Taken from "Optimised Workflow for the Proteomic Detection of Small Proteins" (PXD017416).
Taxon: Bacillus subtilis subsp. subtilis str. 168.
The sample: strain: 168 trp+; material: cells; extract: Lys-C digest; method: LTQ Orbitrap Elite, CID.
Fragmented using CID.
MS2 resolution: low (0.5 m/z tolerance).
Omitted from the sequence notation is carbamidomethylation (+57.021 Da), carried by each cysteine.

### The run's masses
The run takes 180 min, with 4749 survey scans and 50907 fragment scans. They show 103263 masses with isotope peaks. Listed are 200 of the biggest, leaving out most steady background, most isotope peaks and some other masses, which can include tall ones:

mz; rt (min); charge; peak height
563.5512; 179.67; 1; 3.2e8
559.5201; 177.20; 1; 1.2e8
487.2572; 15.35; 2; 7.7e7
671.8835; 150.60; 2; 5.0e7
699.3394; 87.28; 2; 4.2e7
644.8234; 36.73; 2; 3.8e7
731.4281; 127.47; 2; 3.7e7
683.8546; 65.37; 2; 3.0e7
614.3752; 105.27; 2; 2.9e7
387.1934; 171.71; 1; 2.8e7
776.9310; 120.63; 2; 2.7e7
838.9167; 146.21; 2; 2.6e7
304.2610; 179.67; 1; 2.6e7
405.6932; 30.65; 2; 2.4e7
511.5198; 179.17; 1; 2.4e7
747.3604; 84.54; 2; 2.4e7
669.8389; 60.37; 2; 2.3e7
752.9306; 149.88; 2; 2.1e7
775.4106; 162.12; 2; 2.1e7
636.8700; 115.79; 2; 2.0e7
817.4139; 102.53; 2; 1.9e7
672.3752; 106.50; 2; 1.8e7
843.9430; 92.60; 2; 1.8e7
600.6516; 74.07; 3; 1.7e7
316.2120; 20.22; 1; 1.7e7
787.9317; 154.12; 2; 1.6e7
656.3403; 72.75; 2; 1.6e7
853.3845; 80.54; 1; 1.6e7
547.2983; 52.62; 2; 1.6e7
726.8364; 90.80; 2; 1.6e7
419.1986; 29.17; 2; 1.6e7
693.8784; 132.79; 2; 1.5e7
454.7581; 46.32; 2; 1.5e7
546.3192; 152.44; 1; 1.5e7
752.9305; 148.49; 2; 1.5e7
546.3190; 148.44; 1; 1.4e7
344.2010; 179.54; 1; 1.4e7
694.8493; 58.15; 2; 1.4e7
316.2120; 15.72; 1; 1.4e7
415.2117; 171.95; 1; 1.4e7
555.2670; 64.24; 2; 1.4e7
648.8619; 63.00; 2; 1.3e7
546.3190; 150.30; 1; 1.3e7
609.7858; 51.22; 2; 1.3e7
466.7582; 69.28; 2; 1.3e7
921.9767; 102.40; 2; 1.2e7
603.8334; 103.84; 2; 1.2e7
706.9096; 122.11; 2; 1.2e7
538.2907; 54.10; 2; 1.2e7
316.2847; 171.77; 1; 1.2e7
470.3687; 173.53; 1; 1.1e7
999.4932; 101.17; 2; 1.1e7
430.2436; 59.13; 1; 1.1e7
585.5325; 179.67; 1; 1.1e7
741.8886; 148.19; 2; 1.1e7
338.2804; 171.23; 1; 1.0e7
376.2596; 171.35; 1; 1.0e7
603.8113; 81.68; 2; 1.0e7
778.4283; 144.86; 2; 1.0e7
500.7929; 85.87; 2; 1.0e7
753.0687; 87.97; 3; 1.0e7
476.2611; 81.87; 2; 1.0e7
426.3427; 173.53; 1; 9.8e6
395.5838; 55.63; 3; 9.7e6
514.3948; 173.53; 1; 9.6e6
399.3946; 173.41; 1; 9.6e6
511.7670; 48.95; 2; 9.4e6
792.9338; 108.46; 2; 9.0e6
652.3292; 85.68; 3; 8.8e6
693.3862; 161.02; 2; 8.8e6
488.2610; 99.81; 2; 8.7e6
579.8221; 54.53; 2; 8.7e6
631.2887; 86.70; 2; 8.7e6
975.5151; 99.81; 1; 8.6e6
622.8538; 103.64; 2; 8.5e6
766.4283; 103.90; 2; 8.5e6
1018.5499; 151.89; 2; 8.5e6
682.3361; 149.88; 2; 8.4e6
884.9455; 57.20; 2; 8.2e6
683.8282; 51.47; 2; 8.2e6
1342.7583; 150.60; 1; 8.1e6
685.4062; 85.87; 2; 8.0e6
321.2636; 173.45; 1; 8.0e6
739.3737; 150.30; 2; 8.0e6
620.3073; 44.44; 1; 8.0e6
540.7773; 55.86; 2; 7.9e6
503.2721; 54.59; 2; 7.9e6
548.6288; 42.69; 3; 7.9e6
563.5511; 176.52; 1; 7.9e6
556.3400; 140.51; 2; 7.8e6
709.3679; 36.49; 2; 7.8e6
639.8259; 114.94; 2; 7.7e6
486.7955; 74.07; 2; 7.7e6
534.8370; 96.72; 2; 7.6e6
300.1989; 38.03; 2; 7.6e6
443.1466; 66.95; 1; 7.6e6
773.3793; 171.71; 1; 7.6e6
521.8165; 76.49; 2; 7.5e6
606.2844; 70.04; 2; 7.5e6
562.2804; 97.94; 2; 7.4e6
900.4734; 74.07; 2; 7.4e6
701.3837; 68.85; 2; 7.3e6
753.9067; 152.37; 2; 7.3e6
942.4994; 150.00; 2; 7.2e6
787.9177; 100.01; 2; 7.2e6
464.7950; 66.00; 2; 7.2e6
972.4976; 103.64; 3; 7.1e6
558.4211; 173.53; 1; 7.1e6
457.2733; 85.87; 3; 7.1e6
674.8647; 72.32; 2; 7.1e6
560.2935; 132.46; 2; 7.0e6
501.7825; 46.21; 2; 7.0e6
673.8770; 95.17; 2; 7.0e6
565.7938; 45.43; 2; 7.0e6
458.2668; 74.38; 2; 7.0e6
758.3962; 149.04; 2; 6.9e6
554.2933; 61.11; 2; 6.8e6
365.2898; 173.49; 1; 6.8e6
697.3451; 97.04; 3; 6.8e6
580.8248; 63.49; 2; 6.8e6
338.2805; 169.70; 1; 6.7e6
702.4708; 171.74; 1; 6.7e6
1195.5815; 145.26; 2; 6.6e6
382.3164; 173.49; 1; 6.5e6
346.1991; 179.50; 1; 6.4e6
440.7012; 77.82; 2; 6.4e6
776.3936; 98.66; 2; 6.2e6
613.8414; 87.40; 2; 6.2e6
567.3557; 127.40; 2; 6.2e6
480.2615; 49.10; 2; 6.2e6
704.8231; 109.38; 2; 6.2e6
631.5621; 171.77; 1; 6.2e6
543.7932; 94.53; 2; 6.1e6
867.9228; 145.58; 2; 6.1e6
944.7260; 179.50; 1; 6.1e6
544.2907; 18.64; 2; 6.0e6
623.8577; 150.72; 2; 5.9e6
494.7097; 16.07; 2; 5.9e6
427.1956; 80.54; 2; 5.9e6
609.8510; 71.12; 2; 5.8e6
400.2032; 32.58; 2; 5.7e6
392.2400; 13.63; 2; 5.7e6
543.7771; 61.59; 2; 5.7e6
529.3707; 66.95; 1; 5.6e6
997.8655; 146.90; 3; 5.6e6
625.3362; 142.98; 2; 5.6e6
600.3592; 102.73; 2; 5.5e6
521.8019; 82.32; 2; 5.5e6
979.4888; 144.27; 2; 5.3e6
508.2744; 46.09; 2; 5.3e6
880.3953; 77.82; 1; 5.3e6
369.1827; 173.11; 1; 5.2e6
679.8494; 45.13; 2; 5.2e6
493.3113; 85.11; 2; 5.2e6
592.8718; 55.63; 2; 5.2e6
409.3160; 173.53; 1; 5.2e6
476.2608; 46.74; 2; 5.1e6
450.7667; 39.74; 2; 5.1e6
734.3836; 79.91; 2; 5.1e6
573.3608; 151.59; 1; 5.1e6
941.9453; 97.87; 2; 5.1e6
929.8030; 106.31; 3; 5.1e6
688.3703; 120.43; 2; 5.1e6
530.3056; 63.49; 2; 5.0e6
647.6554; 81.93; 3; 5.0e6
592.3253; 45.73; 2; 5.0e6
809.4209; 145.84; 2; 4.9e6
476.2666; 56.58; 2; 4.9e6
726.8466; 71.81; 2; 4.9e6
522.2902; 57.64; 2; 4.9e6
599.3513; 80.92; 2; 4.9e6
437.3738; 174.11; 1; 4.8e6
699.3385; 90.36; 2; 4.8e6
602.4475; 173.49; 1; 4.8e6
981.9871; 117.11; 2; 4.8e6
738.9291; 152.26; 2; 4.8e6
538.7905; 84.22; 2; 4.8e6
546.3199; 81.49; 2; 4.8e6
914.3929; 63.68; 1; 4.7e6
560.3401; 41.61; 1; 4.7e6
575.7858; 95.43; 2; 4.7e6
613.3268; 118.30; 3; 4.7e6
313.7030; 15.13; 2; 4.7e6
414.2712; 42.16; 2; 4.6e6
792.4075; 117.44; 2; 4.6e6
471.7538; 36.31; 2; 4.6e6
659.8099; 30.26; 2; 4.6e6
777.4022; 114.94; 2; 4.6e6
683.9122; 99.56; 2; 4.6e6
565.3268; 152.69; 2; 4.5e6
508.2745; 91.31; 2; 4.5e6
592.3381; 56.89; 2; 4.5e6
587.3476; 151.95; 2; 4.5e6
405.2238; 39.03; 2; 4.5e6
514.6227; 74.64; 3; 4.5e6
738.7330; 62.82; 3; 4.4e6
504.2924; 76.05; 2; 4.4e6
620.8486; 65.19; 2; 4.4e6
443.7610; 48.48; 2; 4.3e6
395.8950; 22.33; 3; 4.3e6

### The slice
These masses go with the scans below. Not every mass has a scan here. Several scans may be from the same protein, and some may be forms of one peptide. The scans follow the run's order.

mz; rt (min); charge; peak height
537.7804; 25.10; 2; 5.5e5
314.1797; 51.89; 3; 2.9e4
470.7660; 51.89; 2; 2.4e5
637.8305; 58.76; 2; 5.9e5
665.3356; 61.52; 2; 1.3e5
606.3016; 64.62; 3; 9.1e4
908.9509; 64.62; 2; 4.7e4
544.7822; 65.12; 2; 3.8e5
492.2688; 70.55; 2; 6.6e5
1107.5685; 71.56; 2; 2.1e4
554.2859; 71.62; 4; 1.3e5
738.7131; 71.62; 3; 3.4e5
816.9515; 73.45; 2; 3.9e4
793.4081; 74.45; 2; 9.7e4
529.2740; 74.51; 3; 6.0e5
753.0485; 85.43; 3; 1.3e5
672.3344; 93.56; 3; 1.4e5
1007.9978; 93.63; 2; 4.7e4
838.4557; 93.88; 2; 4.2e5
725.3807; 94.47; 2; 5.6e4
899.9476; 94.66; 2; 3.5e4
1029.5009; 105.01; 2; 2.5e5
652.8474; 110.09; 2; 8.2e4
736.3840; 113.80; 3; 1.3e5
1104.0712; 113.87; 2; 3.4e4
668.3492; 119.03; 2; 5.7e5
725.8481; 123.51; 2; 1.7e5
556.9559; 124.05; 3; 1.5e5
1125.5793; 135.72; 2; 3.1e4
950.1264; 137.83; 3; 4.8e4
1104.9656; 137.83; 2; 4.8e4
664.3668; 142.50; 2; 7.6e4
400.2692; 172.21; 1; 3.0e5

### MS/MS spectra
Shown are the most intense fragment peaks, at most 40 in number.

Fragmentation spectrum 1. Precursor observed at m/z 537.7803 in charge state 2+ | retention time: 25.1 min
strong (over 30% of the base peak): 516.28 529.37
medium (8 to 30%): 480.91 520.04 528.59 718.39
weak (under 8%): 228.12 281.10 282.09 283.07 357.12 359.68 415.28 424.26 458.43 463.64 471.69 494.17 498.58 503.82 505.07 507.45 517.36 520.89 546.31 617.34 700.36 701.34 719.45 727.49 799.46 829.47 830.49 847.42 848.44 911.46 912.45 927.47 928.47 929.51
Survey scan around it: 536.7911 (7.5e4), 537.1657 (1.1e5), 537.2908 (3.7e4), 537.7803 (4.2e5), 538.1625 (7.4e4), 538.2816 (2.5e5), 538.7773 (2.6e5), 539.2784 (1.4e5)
Top candidate: [+43.0058]-ALETARNEK - 0.85
From: Isoleucine--tRNA ligase (ileS, Q45477)
Explained peaks: 480.91 -> y8++, 718.39 -> y6, 528.59 -> p-H2O++, 847.42 -> y7, 928.47 -> b8, 424.26 -> y7++, 617.34 -> y5, 719.45 -> y6 M+1, 701.34 -> y6-NH3, 799.46 -> b7, 929.51 -> b8 M+1, 359.68 -> y6++, 830.49 -> y7-NH3, 700.36 -> y6-H2O, 848.44 -> y7 M+1, 228.12 -> b2, 829.47 -> y7-H2O, 546.31 -> y4, 357.12 -> b3, 911.46 -> b8-NH3

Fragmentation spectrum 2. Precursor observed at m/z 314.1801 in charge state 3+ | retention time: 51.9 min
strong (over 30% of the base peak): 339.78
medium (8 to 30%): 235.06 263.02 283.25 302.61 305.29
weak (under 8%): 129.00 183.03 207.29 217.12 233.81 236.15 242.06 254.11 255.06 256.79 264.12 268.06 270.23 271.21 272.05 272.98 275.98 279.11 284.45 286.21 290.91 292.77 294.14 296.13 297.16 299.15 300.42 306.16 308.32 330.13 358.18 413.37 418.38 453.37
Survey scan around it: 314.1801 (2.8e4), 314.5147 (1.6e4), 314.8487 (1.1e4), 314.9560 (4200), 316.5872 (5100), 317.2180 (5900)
Top candidate: DFIVRYK - 0.95
From: Isoleucine--tRNA ligase (ileS, Q45477)
Explained peaks: 339.78 -> y5++, 283.25 -> y4++, 235.06 -> a2, 263.02 -> b2, 413.37 -> y6++, 358.18 -> b3-H2O

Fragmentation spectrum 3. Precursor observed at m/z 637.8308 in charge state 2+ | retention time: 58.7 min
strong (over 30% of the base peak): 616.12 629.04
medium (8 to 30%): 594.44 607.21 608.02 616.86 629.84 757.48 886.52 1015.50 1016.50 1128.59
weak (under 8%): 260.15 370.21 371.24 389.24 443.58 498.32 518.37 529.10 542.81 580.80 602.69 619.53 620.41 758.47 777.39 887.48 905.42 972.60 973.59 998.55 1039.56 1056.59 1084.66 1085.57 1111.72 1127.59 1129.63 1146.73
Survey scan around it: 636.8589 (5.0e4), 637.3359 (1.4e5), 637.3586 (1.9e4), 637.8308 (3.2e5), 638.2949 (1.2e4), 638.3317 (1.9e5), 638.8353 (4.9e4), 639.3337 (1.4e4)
Top candidate: [+43.0058]-AVRQMQEELK - 0.90
From: Sec translocon accessory complex subunit YrbF (yrbF, O32052)
Explained peaks: 629.04 -> p-H2O++, 1015.50 -> b8, 1128.59 -> b9, 886.52 -> b7, 1016.50 -> b8 M+1, 757.48 -> b6, 1129.63 -> b9 M+1, 260.15 -> y2, 998.55 -> b8-NH3, 371.24 -> y3-H2O, 580.80 -> y9++, 1111.72 -> b9-NH3, 905.42 -> y7, 370.21 -> b3, 518.37 -> y4, 758.47 -> b6 M+1, 389.24 -> y3, 498.32 -> b4, 777.39 -> y6

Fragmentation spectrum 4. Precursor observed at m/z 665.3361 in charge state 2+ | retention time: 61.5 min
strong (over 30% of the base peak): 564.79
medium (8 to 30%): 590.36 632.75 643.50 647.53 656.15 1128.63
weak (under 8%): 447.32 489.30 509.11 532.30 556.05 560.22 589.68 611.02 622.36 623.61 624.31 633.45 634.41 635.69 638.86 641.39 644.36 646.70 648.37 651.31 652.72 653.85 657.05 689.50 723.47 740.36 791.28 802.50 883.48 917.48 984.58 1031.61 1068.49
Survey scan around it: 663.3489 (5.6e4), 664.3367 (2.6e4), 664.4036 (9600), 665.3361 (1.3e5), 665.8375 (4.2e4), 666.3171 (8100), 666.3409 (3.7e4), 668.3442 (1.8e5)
Top candidate: SNPNDLVTNIDK - 0.99
From: Inositol-1-monophosphatase (suhB, Q45499)
Explained peaks: 564.79 -> y10++, 1128.63 -> y10, 656.15 -> p-H2O++, 590.36 -> y5, 689.50 -> y6, 740.36 -> b7, 802.50 -> y7, 624.31 -> b6-NH3, 489.30 -> y4, 641.39 -> b6, 917.48 -> y8, 1068.49 -> b10, 1031.61 -> y9

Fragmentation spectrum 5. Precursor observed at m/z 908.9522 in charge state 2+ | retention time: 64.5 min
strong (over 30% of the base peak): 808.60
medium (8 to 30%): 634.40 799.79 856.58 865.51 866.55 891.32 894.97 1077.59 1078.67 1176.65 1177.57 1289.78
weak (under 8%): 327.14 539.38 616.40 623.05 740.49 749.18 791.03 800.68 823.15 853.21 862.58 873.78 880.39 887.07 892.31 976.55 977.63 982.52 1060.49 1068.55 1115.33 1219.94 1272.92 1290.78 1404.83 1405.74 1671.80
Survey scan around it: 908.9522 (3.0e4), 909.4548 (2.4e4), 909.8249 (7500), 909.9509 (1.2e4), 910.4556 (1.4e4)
Relative to scan 4, this peptide measures about 487.23 Da heavier. The peaks in common include scan 4's b7 and b10. Shifted by that mass: that scan's y4 to 976.55 (y8 here), y5 to 1077.59 (y9 here), y6 to 1176.65 (y10 here), y7 to 1289.78 (y11 here), y8 to 1404.83 (y12 here).
Top candidate: SNPNDLVTNIDKETEK - 0.99
From: Inositol-1-monophosphatase (suhB, Q45499)
Explained peaks: 808.60 -> y14++, 1077.59 -> y9, 1176.65 -> y10, 1177.57 -> y10 M+1, 634.40 -> y5, 856.58 -> y15-H2O++, 865.51 -> y15++, 1289.78 -> y11, 1078.67 -> y9 M+1, 976.55 -> y8, 977.63 -> y8 M+1, 740.49 -> b7, 862.58 -> y7, 1068.55 -> b10, 1290.78 -> y11 M+1, 1404.83 -> y12, 1060.49 -> y9-NH3, 539.38 -> y9++, 616.40 -> y5-H2O

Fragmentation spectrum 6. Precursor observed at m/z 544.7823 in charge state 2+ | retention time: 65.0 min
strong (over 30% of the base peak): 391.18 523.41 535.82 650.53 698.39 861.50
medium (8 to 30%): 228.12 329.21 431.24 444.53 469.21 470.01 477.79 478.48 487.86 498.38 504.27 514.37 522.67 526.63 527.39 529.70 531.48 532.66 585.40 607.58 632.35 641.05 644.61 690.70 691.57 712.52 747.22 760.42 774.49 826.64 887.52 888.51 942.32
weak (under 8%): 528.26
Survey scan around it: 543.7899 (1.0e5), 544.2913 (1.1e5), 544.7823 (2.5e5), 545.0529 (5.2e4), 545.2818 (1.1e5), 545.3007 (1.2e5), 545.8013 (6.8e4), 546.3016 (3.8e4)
Top candidate: [+43.0058]-AITQQLDEK - 0.80
From: Isoleucine--tRNA ligase (ileS, Q45477), if the peptide is right
Explained peaks: 535.82 -> p-H2O++, 861.50 -> y7, 698.39 -> b6, 391.18 -> y3, 487.86 -> y8++, 632.35 -> y5, 760.42 -> y6, 431.24 -> y7++, 504.27 -> y4, 228.12 -> b2, 329.21 -> b3, 585.40 -> b5, 942.32 -> b8

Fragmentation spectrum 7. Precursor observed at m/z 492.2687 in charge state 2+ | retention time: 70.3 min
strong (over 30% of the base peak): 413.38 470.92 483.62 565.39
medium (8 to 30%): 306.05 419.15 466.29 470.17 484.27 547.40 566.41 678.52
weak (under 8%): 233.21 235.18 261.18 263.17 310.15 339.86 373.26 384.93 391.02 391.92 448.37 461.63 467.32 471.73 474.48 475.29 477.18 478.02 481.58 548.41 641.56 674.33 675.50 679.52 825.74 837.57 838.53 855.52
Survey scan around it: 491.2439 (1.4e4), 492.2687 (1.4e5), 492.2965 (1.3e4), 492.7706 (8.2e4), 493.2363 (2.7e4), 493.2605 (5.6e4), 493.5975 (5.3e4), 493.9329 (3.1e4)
Compared with scan 2, this peptide measures about 43.00 Da heavier. The peaks in common include scan 2's y5++ and y6++. Shifted by that mass: scan 2's b2 to 306.05.
Top candidate: [+43.0058]-DFIVRYK - 0.85
From: Isoleucine--tRNA ligase (ileS, Q45477)
Explained peaks: 413.38 -> y6++, 565.39 -> y4, 483.62 -> p-H2O++, 678.52 -> y5, 306.05 -> b2, 466.29 -> y3, 566.41 -> y4 M+1, 419.15 -> b3, 547.40 -> y4-H2O, 339.86 -> y5++, 679.52 -> y5 M+1, 674.33 -> b5, 837.57 -> b6, 310.15 -> y2, 467.32 -> y3 M+1, 675.50 -> b5 M+1, 838.53 -> b6 M+1, 448.37 -> y3-H2O

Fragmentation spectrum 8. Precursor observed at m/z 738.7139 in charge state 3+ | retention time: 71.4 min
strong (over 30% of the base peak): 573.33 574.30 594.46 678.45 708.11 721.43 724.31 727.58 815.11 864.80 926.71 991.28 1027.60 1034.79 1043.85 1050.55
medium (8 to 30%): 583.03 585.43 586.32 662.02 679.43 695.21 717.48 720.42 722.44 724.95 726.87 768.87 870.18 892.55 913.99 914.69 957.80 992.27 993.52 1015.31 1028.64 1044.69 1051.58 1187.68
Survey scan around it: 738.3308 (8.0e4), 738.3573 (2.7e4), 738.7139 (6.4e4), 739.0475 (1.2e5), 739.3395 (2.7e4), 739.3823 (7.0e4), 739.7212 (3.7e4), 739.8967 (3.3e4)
Top candidate: KGDSVVTIGGLHGTVDSIDESK - 0.99
From: Sec translocon accessory complex subunit YrbF (yrbF, O32052)
Explained peaks: 1043.85 -> y21++, 1050.55 -> y10, 678.45 -> y6, 926.71 -> b19++, 594.46 -> y11++, 864.80 -> y17++, 991.28 -> b20++, 1034.79 -> b21++, 1027.60 -> b11, 815.11 -> y16++, 708.11 -> y14++, 583.03 -> b12++, 957.80 -> y19++, 768.87 -> b16++, 1187.68 -> y11, 1051.58 -> y10 M+1, 585.43 -> y11-H2O++, 662.02 -> b14++, 1015.31 -> y20++, 993.52 -> y9, 1028.64 -> b11 M+1, 892.55 -> y8, 913.99 -> y18++

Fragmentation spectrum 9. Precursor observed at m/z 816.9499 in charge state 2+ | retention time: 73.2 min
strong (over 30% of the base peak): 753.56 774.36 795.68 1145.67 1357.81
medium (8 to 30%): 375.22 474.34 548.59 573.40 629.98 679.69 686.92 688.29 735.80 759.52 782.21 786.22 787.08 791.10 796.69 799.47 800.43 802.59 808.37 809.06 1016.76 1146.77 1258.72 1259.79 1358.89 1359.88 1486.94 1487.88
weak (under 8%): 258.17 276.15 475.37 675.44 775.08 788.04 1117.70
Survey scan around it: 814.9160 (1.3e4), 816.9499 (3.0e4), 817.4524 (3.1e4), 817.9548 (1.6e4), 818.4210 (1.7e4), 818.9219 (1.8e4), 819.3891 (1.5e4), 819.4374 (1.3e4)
Top candidate: YPTLSLRNAEIVEK - 0.99
From: Isoleucine--tRNA ligase (ileS, Q45477)
Explained peaks: 1357.81 -> b12, 1145.67 -> b10, 1258.72 -> b11, 1358.89 -> b12 M+1, 1259.79 -> b11 M+1, 686.92 -> y12++, 1146.77 -> b10 M+1, 573.40 -> b10++, 1486.94 -> b13, 1487.88 -> b13 M+1, 629.98 -> b11++, 735.80 -> y13++, 802.59 -> y7, 375.22 -> y3, 688.29 -> y6, 679.69 -> b12++, 1016.76 -> b9, 675.44 -> b6, 1117.70 -> a10, 276.15 -> y2, 258.17 -> y2-H2O

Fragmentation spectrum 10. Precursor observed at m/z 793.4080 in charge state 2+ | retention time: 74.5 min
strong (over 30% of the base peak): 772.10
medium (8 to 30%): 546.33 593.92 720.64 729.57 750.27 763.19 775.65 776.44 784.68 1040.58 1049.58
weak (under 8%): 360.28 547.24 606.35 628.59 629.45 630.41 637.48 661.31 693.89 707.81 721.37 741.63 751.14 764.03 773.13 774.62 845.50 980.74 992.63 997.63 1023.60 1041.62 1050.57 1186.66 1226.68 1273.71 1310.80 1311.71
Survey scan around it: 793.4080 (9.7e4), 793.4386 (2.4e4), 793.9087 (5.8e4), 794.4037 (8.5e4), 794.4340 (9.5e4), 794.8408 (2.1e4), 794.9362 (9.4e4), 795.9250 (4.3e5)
Top candidate: [+43.0058]-GVLSHGFALDGEGRK - 0.85
From: Isoleucine--tRNA ligase (ileS, Q45477)
Explained peaks: 784.68 -> p-H2O++, 546.33 -> y5, 1049.58 -> y10, 1040.58 -> b10, 720.64 -> b14++, 593.92 -> y11++, 637.48 -> y12++, 693.89 -> y13++, 845.50 -> y8, 1050.57 -> y10 M+1, 1226.68 -> b12, 1041.62 -> b10 M+1, 661.31 -> y6, 1186.66 -> y11, 1273.71 -> y12, 992.63 -> y9, 360.28 -> y3, 547.24 -> y5 M+1

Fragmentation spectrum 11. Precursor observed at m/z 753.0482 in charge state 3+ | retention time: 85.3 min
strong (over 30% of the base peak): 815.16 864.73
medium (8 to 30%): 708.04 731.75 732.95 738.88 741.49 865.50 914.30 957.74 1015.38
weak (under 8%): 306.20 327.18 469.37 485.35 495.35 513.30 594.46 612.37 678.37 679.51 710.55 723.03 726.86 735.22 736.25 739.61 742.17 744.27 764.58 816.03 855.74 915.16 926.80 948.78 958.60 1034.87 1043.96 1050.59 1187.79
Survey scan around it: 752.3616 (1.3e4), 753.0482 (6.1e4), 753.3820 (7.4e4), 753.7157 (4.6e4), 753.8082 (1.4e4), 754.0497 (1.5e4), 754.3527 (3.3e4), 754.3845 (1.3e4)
Against scan 8, this peptide measures about 43.00 Da heavier. The peaks in common include scan 8's y10, y11, y11++, y14++, y16++, y17++, y18++ and y20++.
Top candidate: [+43.0058]-KGDSVVTIGGLHGTVDSIDESK - 0.70 or K[+43.0058]GDSVVTIGGLHGTVDSIDESK - 0.15
Same sequence; the site is what is uncertain.
From: Sec translocon accessory complex subunit YrbF (yrbF, O32052)
Explained peaks (first sequence): 864.73 -> y17++, 815.16 -> y16++, 708.04 -> y14++, 914.30 -> y18++, 957.74 -> y19++ or b10, 1015.38 -> y20++, 679.51 -> y13++, 764.58 -> y15++, 594.46 -> y11++, 678.37 -> y6, 1050.59 -> y10, 513.30 -> b5-NH3, 612.37 -> b6-NH3, 327.18 -> b3-NH3, 1187.79 -> y11

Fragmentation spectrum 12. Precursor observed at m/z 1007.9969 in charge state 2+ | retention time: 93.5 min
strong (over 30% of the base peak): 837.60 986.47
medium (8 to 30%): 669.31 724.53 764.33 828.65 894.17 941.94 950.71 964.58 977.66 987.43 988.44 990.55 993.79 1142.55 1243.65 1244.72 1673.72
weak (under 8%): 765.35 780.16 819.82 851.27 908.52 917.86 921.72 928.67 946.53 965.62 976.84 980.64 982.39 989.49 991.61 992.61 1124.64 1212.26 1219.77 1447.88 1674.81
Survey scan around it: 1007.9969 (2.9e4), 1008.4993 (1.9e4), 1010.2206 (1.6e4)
Top candidate: DLLPEGFTHPGSPNGTFTK - 0.99
From: Isoleucine--tRNA ligase (ileS, Q45477)
Explained peaks: 837.60 -> y16++, 1673.72 -> y16, 828.65 -> y16-H2O++, 1243.65 -> y12, 1142.55 -> y11, 894.17 -> y17++, 950.71 -> y18++, 1244.72 -> y12 M+1, 724.53 -> y14++, 764.33 -> y7, 1674.81 -> y16 M+1, 1124.64 -> y11-H2O, 908.52 -> y9, 982.39 -> a9, 851.27 -> y8

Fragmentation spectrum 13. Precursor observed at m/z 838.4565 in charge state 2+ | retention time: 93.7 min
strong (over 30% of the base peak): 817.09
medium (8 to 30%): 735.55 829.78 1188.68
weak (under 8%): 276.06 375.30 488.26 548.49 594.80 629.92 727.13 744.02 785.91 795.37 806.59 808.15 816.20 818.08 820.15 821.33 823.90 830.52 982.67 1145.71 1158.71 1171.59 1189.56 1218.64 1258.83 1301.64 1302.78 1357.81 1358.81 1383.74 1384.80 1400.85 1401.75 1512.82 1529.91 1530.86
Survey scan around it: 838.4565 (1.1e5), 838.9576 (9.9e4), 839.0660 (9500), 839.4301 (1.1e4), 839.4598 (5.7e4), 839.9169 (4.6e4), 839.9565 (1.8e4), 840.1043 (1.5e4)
Top candidate: [+43.0058]-YPTLSLRNAEIVEK - 0.40
From: Isoleucine--tRNA ligase (ileS, Q45477), if the peptide is right
Explained peaks: 735.55 -> y13++, 1188.68 -> b10, 829.78 -> p-H2O++, 1301.64 -> b11, 1400.85 -> b12, 1529.91 -> b13, 1158.71 -> y10, 1189.56 -> b10 M+1, 488.26 -> y4, 1401.75 -> b12 M+1, 1530.86 -> b13 M+1, 375.30 -> y3, 1171.59 -> b10-NH3, 1512.82 -> b13-NH3, 1302.78 -> b11 M+1, 1383.74 -> b12-NH3, 1384.80 -> b12-NH3 M+1

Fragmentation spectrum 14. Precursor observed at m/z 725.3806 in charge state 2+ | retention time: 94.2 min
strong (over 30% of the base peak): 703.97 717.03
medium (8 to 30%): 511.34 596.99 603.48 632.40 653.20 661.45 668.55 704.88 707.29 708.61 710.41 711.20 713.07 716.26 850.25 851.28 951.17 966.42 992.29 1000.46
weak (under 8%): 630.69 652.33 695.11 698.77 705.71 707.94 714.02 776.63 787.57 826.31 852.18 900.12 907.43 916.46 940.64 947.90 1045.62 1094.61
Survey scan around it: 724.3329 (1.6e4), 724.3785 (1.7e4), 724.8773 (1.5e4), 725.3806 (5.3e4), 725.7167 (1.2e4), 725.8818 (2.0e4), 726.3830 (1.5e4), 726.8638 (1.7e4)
Top candidate: [+43.0058]-TIFEEYLHARK - 0.85
From: Inositol-1-monophosphatase (suhB, Q45499)
Explained peaks: 716.26 -> p-H2O++, 596.99 -> y9++, 511.34 -> y4, 916.46 -> y7, 787.57 -> y6, 826.31 -> b6, 1045.62 -> y8

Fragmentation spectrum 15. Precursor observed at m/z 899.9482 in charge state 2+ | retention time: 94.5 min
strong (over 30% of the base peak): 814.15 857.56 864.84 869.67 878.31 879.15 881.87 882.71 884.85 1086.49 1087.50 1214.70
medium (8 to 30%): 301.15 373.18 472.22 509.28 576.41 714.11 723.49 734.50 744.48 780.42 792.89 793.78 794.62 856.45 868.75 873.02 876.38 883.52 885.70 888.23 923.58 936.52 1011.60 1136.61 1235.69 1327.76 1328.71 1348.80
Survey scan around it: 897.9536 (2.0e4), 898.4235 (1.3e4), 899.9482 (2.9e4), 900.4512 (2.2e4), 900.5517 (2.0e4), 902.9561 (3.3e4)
Top candidate: [+43.0058]-EAEVLKYEAFTSSPGK - 0.90
From: Uncharacterized isomerase YfhB (yfhB, O31570)
Explained peaks: 1086.49 -> y10, 814.15 -> y15++, 1087.50 -> y10 M+1, 1214.70 -> y11, 373.18 -> b3, 923.58 -> y9, 1327.76 -> y12, 723.49 -> y7, 876.38 -> b7, 472.22 -> b4, 714.11 -> y13++, 1328.71 -> y12 M+1, 301.15 -> y3, 576.41 -> y6

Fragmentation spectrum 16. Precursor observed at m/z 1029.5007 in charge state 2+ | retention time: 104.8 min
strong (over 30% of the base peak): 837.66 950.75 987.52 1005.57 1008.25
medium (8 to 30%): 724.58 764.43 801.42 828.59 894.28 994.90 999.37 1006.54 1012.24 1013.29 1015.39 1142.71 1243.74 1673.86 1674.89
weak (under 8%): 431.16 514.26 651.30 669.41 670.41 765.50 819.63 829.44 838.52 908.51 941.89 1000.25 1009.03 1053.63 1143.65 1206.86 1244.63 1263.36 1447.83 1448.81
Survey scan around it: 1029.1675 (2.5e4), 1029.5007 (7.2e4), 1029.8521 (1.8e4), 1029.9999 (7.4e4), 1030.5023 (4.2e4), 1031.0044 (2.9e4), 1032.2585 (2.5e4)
Against scan 12, this peptide measures about 43.01 Da heavier. Recurring here: that scan's y9, y11, y12, y14++, y16, y16++, y17++ and y18++.
Top candidate: [+43.0058]-DLLPEGFTHPGSPNGTFTK - 0.75
From: Isoleucine--tRNA ligase (ileS, Q45477), if the peptide is right
Explained peaks: 837.66 -> y16++, 1005.57 -> y10, 987.52 -> y10-H2O, 950.75 -> y18++, 1006.54 -> y10 M+1, 1673.86 -> y16, 1674.89 -> y16 M+1, 724.58 -> y14++, 828.59 -> y16-H2O++, 1243.74 -> y12, 1142.71 -> y11, 894.28 -> y17++, 764.43 -> y7, 1143.65 -> y11 M+1, 1244.63 -> y12 M+1, 1053.63 -> b9, 1447.83 -> y14, 908.51 -> y9, 651.30 -> b6-NH3, 765.50 -> y7 M+1, 1448.81 -> y14 M+1

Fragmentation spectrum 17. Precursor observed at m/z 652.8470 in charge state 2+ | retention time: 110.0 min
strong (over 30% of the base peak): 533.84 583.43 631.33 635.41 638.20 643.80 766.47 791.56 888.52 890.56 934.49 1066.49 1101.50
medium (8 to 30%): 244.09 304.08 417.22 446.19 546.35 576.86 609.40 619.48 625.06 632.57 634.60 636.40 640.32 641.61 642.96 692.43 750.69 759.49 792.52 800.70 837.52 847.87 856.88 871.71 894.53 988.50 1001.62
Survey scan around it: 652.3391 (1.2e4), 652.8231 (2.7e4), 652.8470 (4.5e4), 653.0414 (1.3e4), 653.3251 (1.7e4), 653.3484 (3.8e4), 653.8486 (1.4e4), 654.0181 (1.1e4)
Top candidate: [+43.0058]-FIIEQGQEIGK - 0.85
From: Uncharacterized isomerase YfhB (yfhB, O31570)
Explained peaks: 631.33 -> y6, 1101.50 -> b9, 888.52 -> y8, 643.80 -> p-H2O++, 417.22 -> b3, 546.35 -> b4, 759.49 -> y7, 446.19 -> y4, 1001.62 -> y9, 304.08 -> b2, 988.50 -> b8

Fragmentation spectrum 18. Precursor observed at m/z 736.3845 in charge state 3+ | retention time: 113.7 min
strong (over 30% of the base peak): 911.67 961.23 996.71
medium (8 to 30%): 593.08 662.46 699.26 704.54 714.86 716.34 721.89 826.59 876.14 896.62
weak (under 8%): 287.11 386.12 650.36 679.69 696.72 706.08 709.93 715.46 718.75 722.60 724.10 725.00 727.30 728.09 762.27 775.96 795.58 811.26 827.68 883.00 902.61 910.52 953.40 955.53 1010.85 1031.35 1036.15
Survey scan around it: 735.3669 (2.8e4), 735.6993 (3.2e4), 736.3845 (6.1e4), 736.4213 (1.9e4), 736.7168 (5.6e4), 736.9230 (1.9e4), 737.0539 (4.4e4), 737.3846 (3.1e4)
Top candidate: TNAVAVEDLREVDQYMLIK - 0.99
From: Isoleucine--tRNA ligase (ileS, Q45477)
Explained peaks: 911.67 -> y15++, 996.71 -> y17++, 961.23 -> y16++, 876.14 -> y14++, 826.59 -> y13++, 704.54 -> y11++, 650.36 -> y5-NH3, 287.11 -> b3, 910.52 -> y7, 386.12 -> b4, 795.58 -> y6

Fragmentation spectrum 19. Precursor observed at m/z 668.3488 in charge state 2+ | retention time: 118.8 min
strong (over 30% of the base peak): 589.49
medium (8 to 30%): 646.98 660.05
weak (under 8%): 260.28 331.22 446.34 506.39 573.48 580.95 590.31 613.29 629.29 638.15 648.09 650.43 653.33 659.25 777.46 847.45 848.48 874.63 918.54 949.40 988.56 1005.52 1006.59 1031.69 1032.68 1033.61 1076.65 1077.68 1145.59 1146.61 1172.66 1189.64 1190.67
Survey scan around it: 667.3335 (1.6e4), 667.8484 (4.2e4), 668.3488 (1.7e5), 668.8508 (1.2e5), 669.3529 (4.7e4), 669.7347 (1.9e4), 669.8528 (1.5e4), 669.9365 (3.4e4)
Top candidate: [+43.0058]-DFRSDLLDAIK - 0.85
From: Isoleucine--tRNA ligase (ileS, Q45477)
Explained peaks: 589.49 -> y10++, 1005.52 -> b8, 1076.65 -> b9, 1189.64 -> b10, 331.22 -> y3, 777.46 -> b6, 1190.67 -> b10 M+1, 1006.59 -> b8 M+1, 446.34 -> y4, 1077.68 -> b9 M+1, 1172.66 -> b10-NH3, 260.28 -> y2

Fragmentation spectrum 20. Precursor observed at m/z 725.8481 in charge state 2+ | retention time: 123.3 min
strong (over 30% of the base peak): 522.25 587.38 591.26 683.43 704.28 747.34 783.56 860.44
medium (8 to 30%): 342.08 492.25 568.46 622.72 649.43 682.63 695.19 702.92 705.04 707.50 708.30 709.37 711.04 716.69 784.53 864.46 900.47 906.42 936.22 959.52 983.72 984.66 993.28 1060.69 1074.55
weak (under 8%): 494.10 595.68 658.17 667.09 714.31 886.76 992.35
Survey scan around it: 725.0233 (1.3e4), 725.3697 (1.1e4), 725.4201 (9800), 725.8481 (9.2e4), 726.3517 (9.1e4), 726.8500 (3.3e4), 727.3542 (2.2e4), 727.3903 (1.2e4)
Top candidate: [+43.0058]-YGLDVLCPVDEK - 0.85
From: Isoleucine--tRNA ligase (ileS, Q45477)
Explained peaks: 747.34 -> y6, 704.28 -> b6, 587.38 -> y5, 860.44 -> y7, 591.26 -> b5, 716.69 -> p-H2O++, 492.25 -> b4, 1074.55 -> y9, 864.46 -> b7, 959.52 -> y8, 1060.69 -> b9

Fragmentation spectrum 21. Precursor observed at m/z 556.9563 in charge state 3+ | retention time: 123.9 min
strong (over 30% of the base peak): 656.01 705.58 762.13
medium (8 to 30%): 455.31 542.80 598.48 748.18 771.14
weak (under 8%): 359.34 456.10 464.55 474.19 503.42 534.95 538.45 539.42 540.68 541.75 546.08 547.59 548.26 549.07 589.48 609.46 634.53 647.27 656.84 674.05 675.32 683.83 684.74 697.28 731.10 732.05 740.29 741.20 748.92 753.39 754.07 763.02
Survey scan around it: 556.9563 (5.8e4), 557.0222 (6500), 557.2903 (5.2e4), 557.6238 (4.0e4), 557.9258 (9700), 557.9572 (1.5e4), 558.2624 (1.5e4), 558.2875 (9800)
Top candidate: [+43.0058]-FDRFMALRDDVLK - 0.75
From: Isoleucine--tRNA ligase (ileS, Q45477), if the peptide is right
Explained peaks: 762.13 -> b12++, 656.01 -> b10++, 705.58 -> b11++, 455.31 -> y11+++, 598.48 -> b9++, 359.34 -> y3, 609.46 -> b4, 474.19 -> y4

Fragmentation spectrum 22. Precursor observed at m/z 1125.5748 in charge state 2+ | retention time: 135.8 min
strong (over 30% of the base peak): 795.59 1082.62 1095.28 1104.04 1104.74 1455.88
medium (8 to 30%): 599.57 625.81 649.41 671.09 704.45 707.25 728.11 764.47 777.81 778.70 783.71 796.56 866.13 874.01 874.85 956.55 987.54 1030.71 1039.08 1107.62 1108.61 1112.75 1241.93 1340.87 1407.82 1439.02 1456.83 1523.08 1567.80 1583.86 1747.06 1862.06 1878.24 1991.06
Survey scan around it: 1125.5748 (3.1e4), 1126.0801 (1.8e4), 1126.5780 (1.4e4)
Top candidate: [+43.0058]-TNAVAVEDLREVDQYMLIK - 0.75
From: Isoleucine--tRNA ligase (ileS, Q45477), if the peptide is right
Explained peaks: 1455.88 -> b13, 795.59 -> y6, 1340.87 -> b12, 1456.83 -> b13 M+1, 704.45 -> y11++, 1991.06 -> b17, 1583.86 -> b14, 671.09 -> b12++, 599.57 -> b6, 1523.08 -> y12, 1112.75 -> b10, 1747.06 -> b15, 796.56 -> y6 M+1, 1407.82 -> y11, 956.55 -> b9

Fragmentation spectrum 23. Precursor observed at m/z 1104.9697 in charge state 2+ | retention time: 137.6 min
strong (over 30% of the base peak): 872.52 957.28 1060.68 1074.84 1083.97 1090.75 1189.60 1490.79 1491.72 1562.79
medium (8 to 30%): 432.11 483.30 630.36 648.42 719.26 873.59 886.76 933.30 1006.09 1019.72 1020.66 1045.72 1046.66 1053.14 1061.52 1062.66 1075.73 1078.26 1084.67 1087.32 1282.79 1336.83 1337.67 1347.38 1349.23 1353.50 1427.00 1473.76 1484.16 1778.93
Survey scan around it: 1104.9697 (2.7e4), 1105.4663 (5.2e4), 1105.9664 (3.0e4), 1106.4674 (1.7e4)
Top candidate: [+43.0058]-GVMTSEAPGFEGMFYDDANK - 0.40
From: Isoleucine--tRNA ligase (ileS, Q45477), if the peptide is right
Explained peaks: 1490.79 -> y13, 1189.60 -> y10, 872.52 -> y7, 1060.68 -> y9, 630.36 -> b6-H2O, 1061.52 -> y9 M+1, 648.42 -> b6, 1473.76 -> y13-NH3, 1020.66 -> b10, 1336.83 -> y11

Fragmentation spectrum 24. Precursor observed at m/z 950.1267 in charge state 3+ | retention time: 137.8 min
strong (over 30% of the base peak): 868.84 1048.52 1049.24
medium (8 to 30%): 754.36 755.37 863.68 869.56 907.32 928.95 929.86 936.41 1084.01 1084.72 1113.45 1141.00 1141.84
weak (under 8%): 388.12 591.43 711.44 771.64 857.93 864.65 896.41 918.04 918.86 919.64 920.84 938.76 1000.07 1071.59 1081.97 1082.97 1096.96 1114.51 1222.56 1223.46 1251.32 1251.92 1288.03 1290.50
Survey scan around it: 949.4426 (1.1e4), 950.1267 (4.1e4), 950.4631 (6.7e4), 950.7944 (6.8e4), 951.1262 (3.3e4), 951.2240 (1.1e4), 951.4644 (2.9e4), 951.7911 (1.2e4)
Top candidate: [+43.0058]-SMSGYNAPYVPGWDTHGLPIETALTK - 0.35
From: Isoleucine--tRNA ligase (ileS, Q45477), if the peptide is right
Explained peaks: 1048.52 -> y19++, 868.84 -> y16++, 754.36 -> b7, 1084.01 -> y20++, 1141.00 -> y21++, 755.37 -> b7 M+1, 1113.45 -> b10, 1114.51 -> b10 M+1, 918.04 -> y17++

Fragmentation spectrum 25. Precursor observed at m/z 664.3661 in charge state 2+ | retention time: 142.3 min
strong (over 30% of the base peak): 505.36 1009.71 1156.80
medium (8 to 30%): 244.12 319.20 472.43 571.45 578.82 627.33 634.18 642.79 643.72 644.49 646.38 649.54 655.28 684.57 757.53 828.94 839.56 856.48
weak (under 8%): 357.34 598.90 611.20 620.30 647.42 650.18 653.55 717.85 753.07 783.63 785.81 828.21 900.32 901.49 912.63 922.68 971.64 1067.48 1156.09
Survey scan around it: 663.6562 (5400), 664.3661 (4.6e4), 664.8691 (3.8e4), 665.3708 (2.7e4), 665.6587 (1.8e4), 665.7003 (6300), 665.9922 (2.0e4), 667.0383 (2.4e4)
Top candidate: [+43.0058]-QFPEVLVDLPK - 0.90
From: Uncharacterized isomerase YfhB (yfhB, O31570)
Explained peaks: 1009.71 -> y9, 1156.80 -> y10, 505.36 -> y9++, 578.82 -> y10++, 319.20 -> b2, 472.43 -> y4, 684.57 -> y6, 655.28 -> p-H2O++, 571.45 -> y5, 644.49 -> b5, 856.48 -> b7, 244.12 -> y2, 757.53 -> b6, 839.56 -> b7-NH3, 627.33 -> b5-NH3, 357.34 -> y3, 783.63 -> y7, 971.64 -> b8, 912.63 -> y8

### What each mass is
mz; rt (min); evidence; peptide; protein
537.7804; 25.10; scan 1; [+43.0058]-ALETARNEK; ileS
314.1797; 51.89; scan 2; DFIVRYK; ileS
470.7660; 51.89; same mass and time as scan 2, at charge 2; DFIVRYK; ileS
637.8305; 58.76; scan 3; [+43.0058]-AVRQMQEELK; yrbF
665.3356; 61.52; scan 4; SNPNDLVTNIDK; suhB
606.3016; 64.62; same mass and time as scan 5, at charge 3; SNPNDLVTNIDKETEK; suhB
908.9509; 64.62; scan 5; SNPNDLVTNIDKETEK; suhB
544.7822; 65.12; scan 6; [+43.0058]-AITQQLDEK (uncertain); ileS, if the peptide is right
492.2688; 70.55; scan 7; [+43.0058]-DFIVRYK; ileS
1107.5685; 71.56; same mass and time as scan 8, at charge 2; KGDSVVTIGGLHGTVDSIDESK; yrbF
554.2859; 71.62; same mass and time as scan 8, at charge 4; KGDSVVTIGGLHGTVDSIDESK; yrbF
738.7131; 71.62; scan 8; KGDSVVTIGGLHGTVDSIDESK; yrbF
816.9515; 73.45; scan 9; YPTLSLRNAEIVEK; ileS
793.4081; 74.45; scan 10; [+43.0058]-GVLSHGFALDGEGRK; ileS
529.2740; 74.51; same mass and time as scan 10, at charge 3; [+43.0058]-GVLSHGFALDGEGRK; ileS
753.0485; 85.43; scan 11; [+43.0058]-KGDSVVTIGGLHGTVDSIDESK (site uncertain); yrbF
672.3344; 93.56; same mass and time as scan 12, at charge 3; DLLPEGFTHPGSPNGTFTK; ileS
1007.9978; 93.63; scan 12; DLLPEGFTHPGSPNGTFTK; ileS
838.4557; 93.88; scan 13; [+43.0058]-YPTLSLRNAEIVEK (only a guess); ileS, if the peptide is right
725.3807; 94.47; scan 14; [+43.0058]-TIFEEYLHARK; suhB
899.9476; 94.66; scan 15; [+43.0058]-EAEVLKYEAFTSSPGK; yfhB
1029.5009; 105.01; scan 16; [+43.0058]-DLLPEGFTHPGSPNGTFTK (uncertain); ileS, if the peptide is right
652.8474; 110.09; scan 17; [+43.0058]-FIIEQGQEIGK; yfhB
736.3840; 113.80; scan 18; TNAVAVEDLREVDQYMLIK; ileS
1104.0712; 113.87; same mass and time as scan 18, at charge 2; TNAVAVEDLREVDQYMLIK; ileS
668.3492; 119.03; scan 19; [+43.0058]-DFRSDLLDAIK; ileS
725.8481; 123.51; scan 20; [+43.0058]-YGLDVLCPVDEK; ileS
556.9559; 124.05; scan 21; [+43.0058]-FDRFMALRDDVLK (uncertain); ileS, if the peptide is right
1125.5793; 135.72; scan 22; [+43.0058]-TNAVAVEDLREVDQYMLIK (uncertain); ileS, if the peptide is right
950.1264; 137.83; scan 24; [+43.0058]-SMSGYNAPYVPGWDTHGLPIETALTK (only a guess); ileS, if the peptide is right
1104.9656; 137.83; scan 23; [+43.0058]-GVMTSEAPGFEGMFYDDANK (only a guess); ileS, if the peptide is right
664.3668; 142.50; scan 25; [+43.0058]-QFPEVLVDLPK; yfhB
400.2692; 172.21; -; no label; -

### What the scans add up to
- Scans 1, 2, 7, 9, 10, 12, 18, 19 and 20: 8 peptides of Isoleucine--tRNA ligase (ileS, Q45477). These scans cover residues 75-81, 340-351, 417-427, 501-519, 580-594, 665-683, 812-820 and 904-917 of its 921 residues. Scans 6, 13, 16, 21, 22, 23 and 24 may belong here too.
- Scans 3, 8 and 11: 2 peptides of Sec translocon accessory complex subunit YrbF (yrbF, O32052). These scans cover residues 33-64 of its 89 residues.
- Scans 4, 5 and 14: 3 peptides of Inositol-1-monophosphatase (suhB, Q45499). These scans cover residues 36-51 and 255-265 of its 265 residues.
- Scans 15, 17 and 25: 3 peptides of Uncharacterized isomerase YfhB (yfhB, O31570). These scans cover residues 3-18, 183-193 and 250-260 of its 293 residues.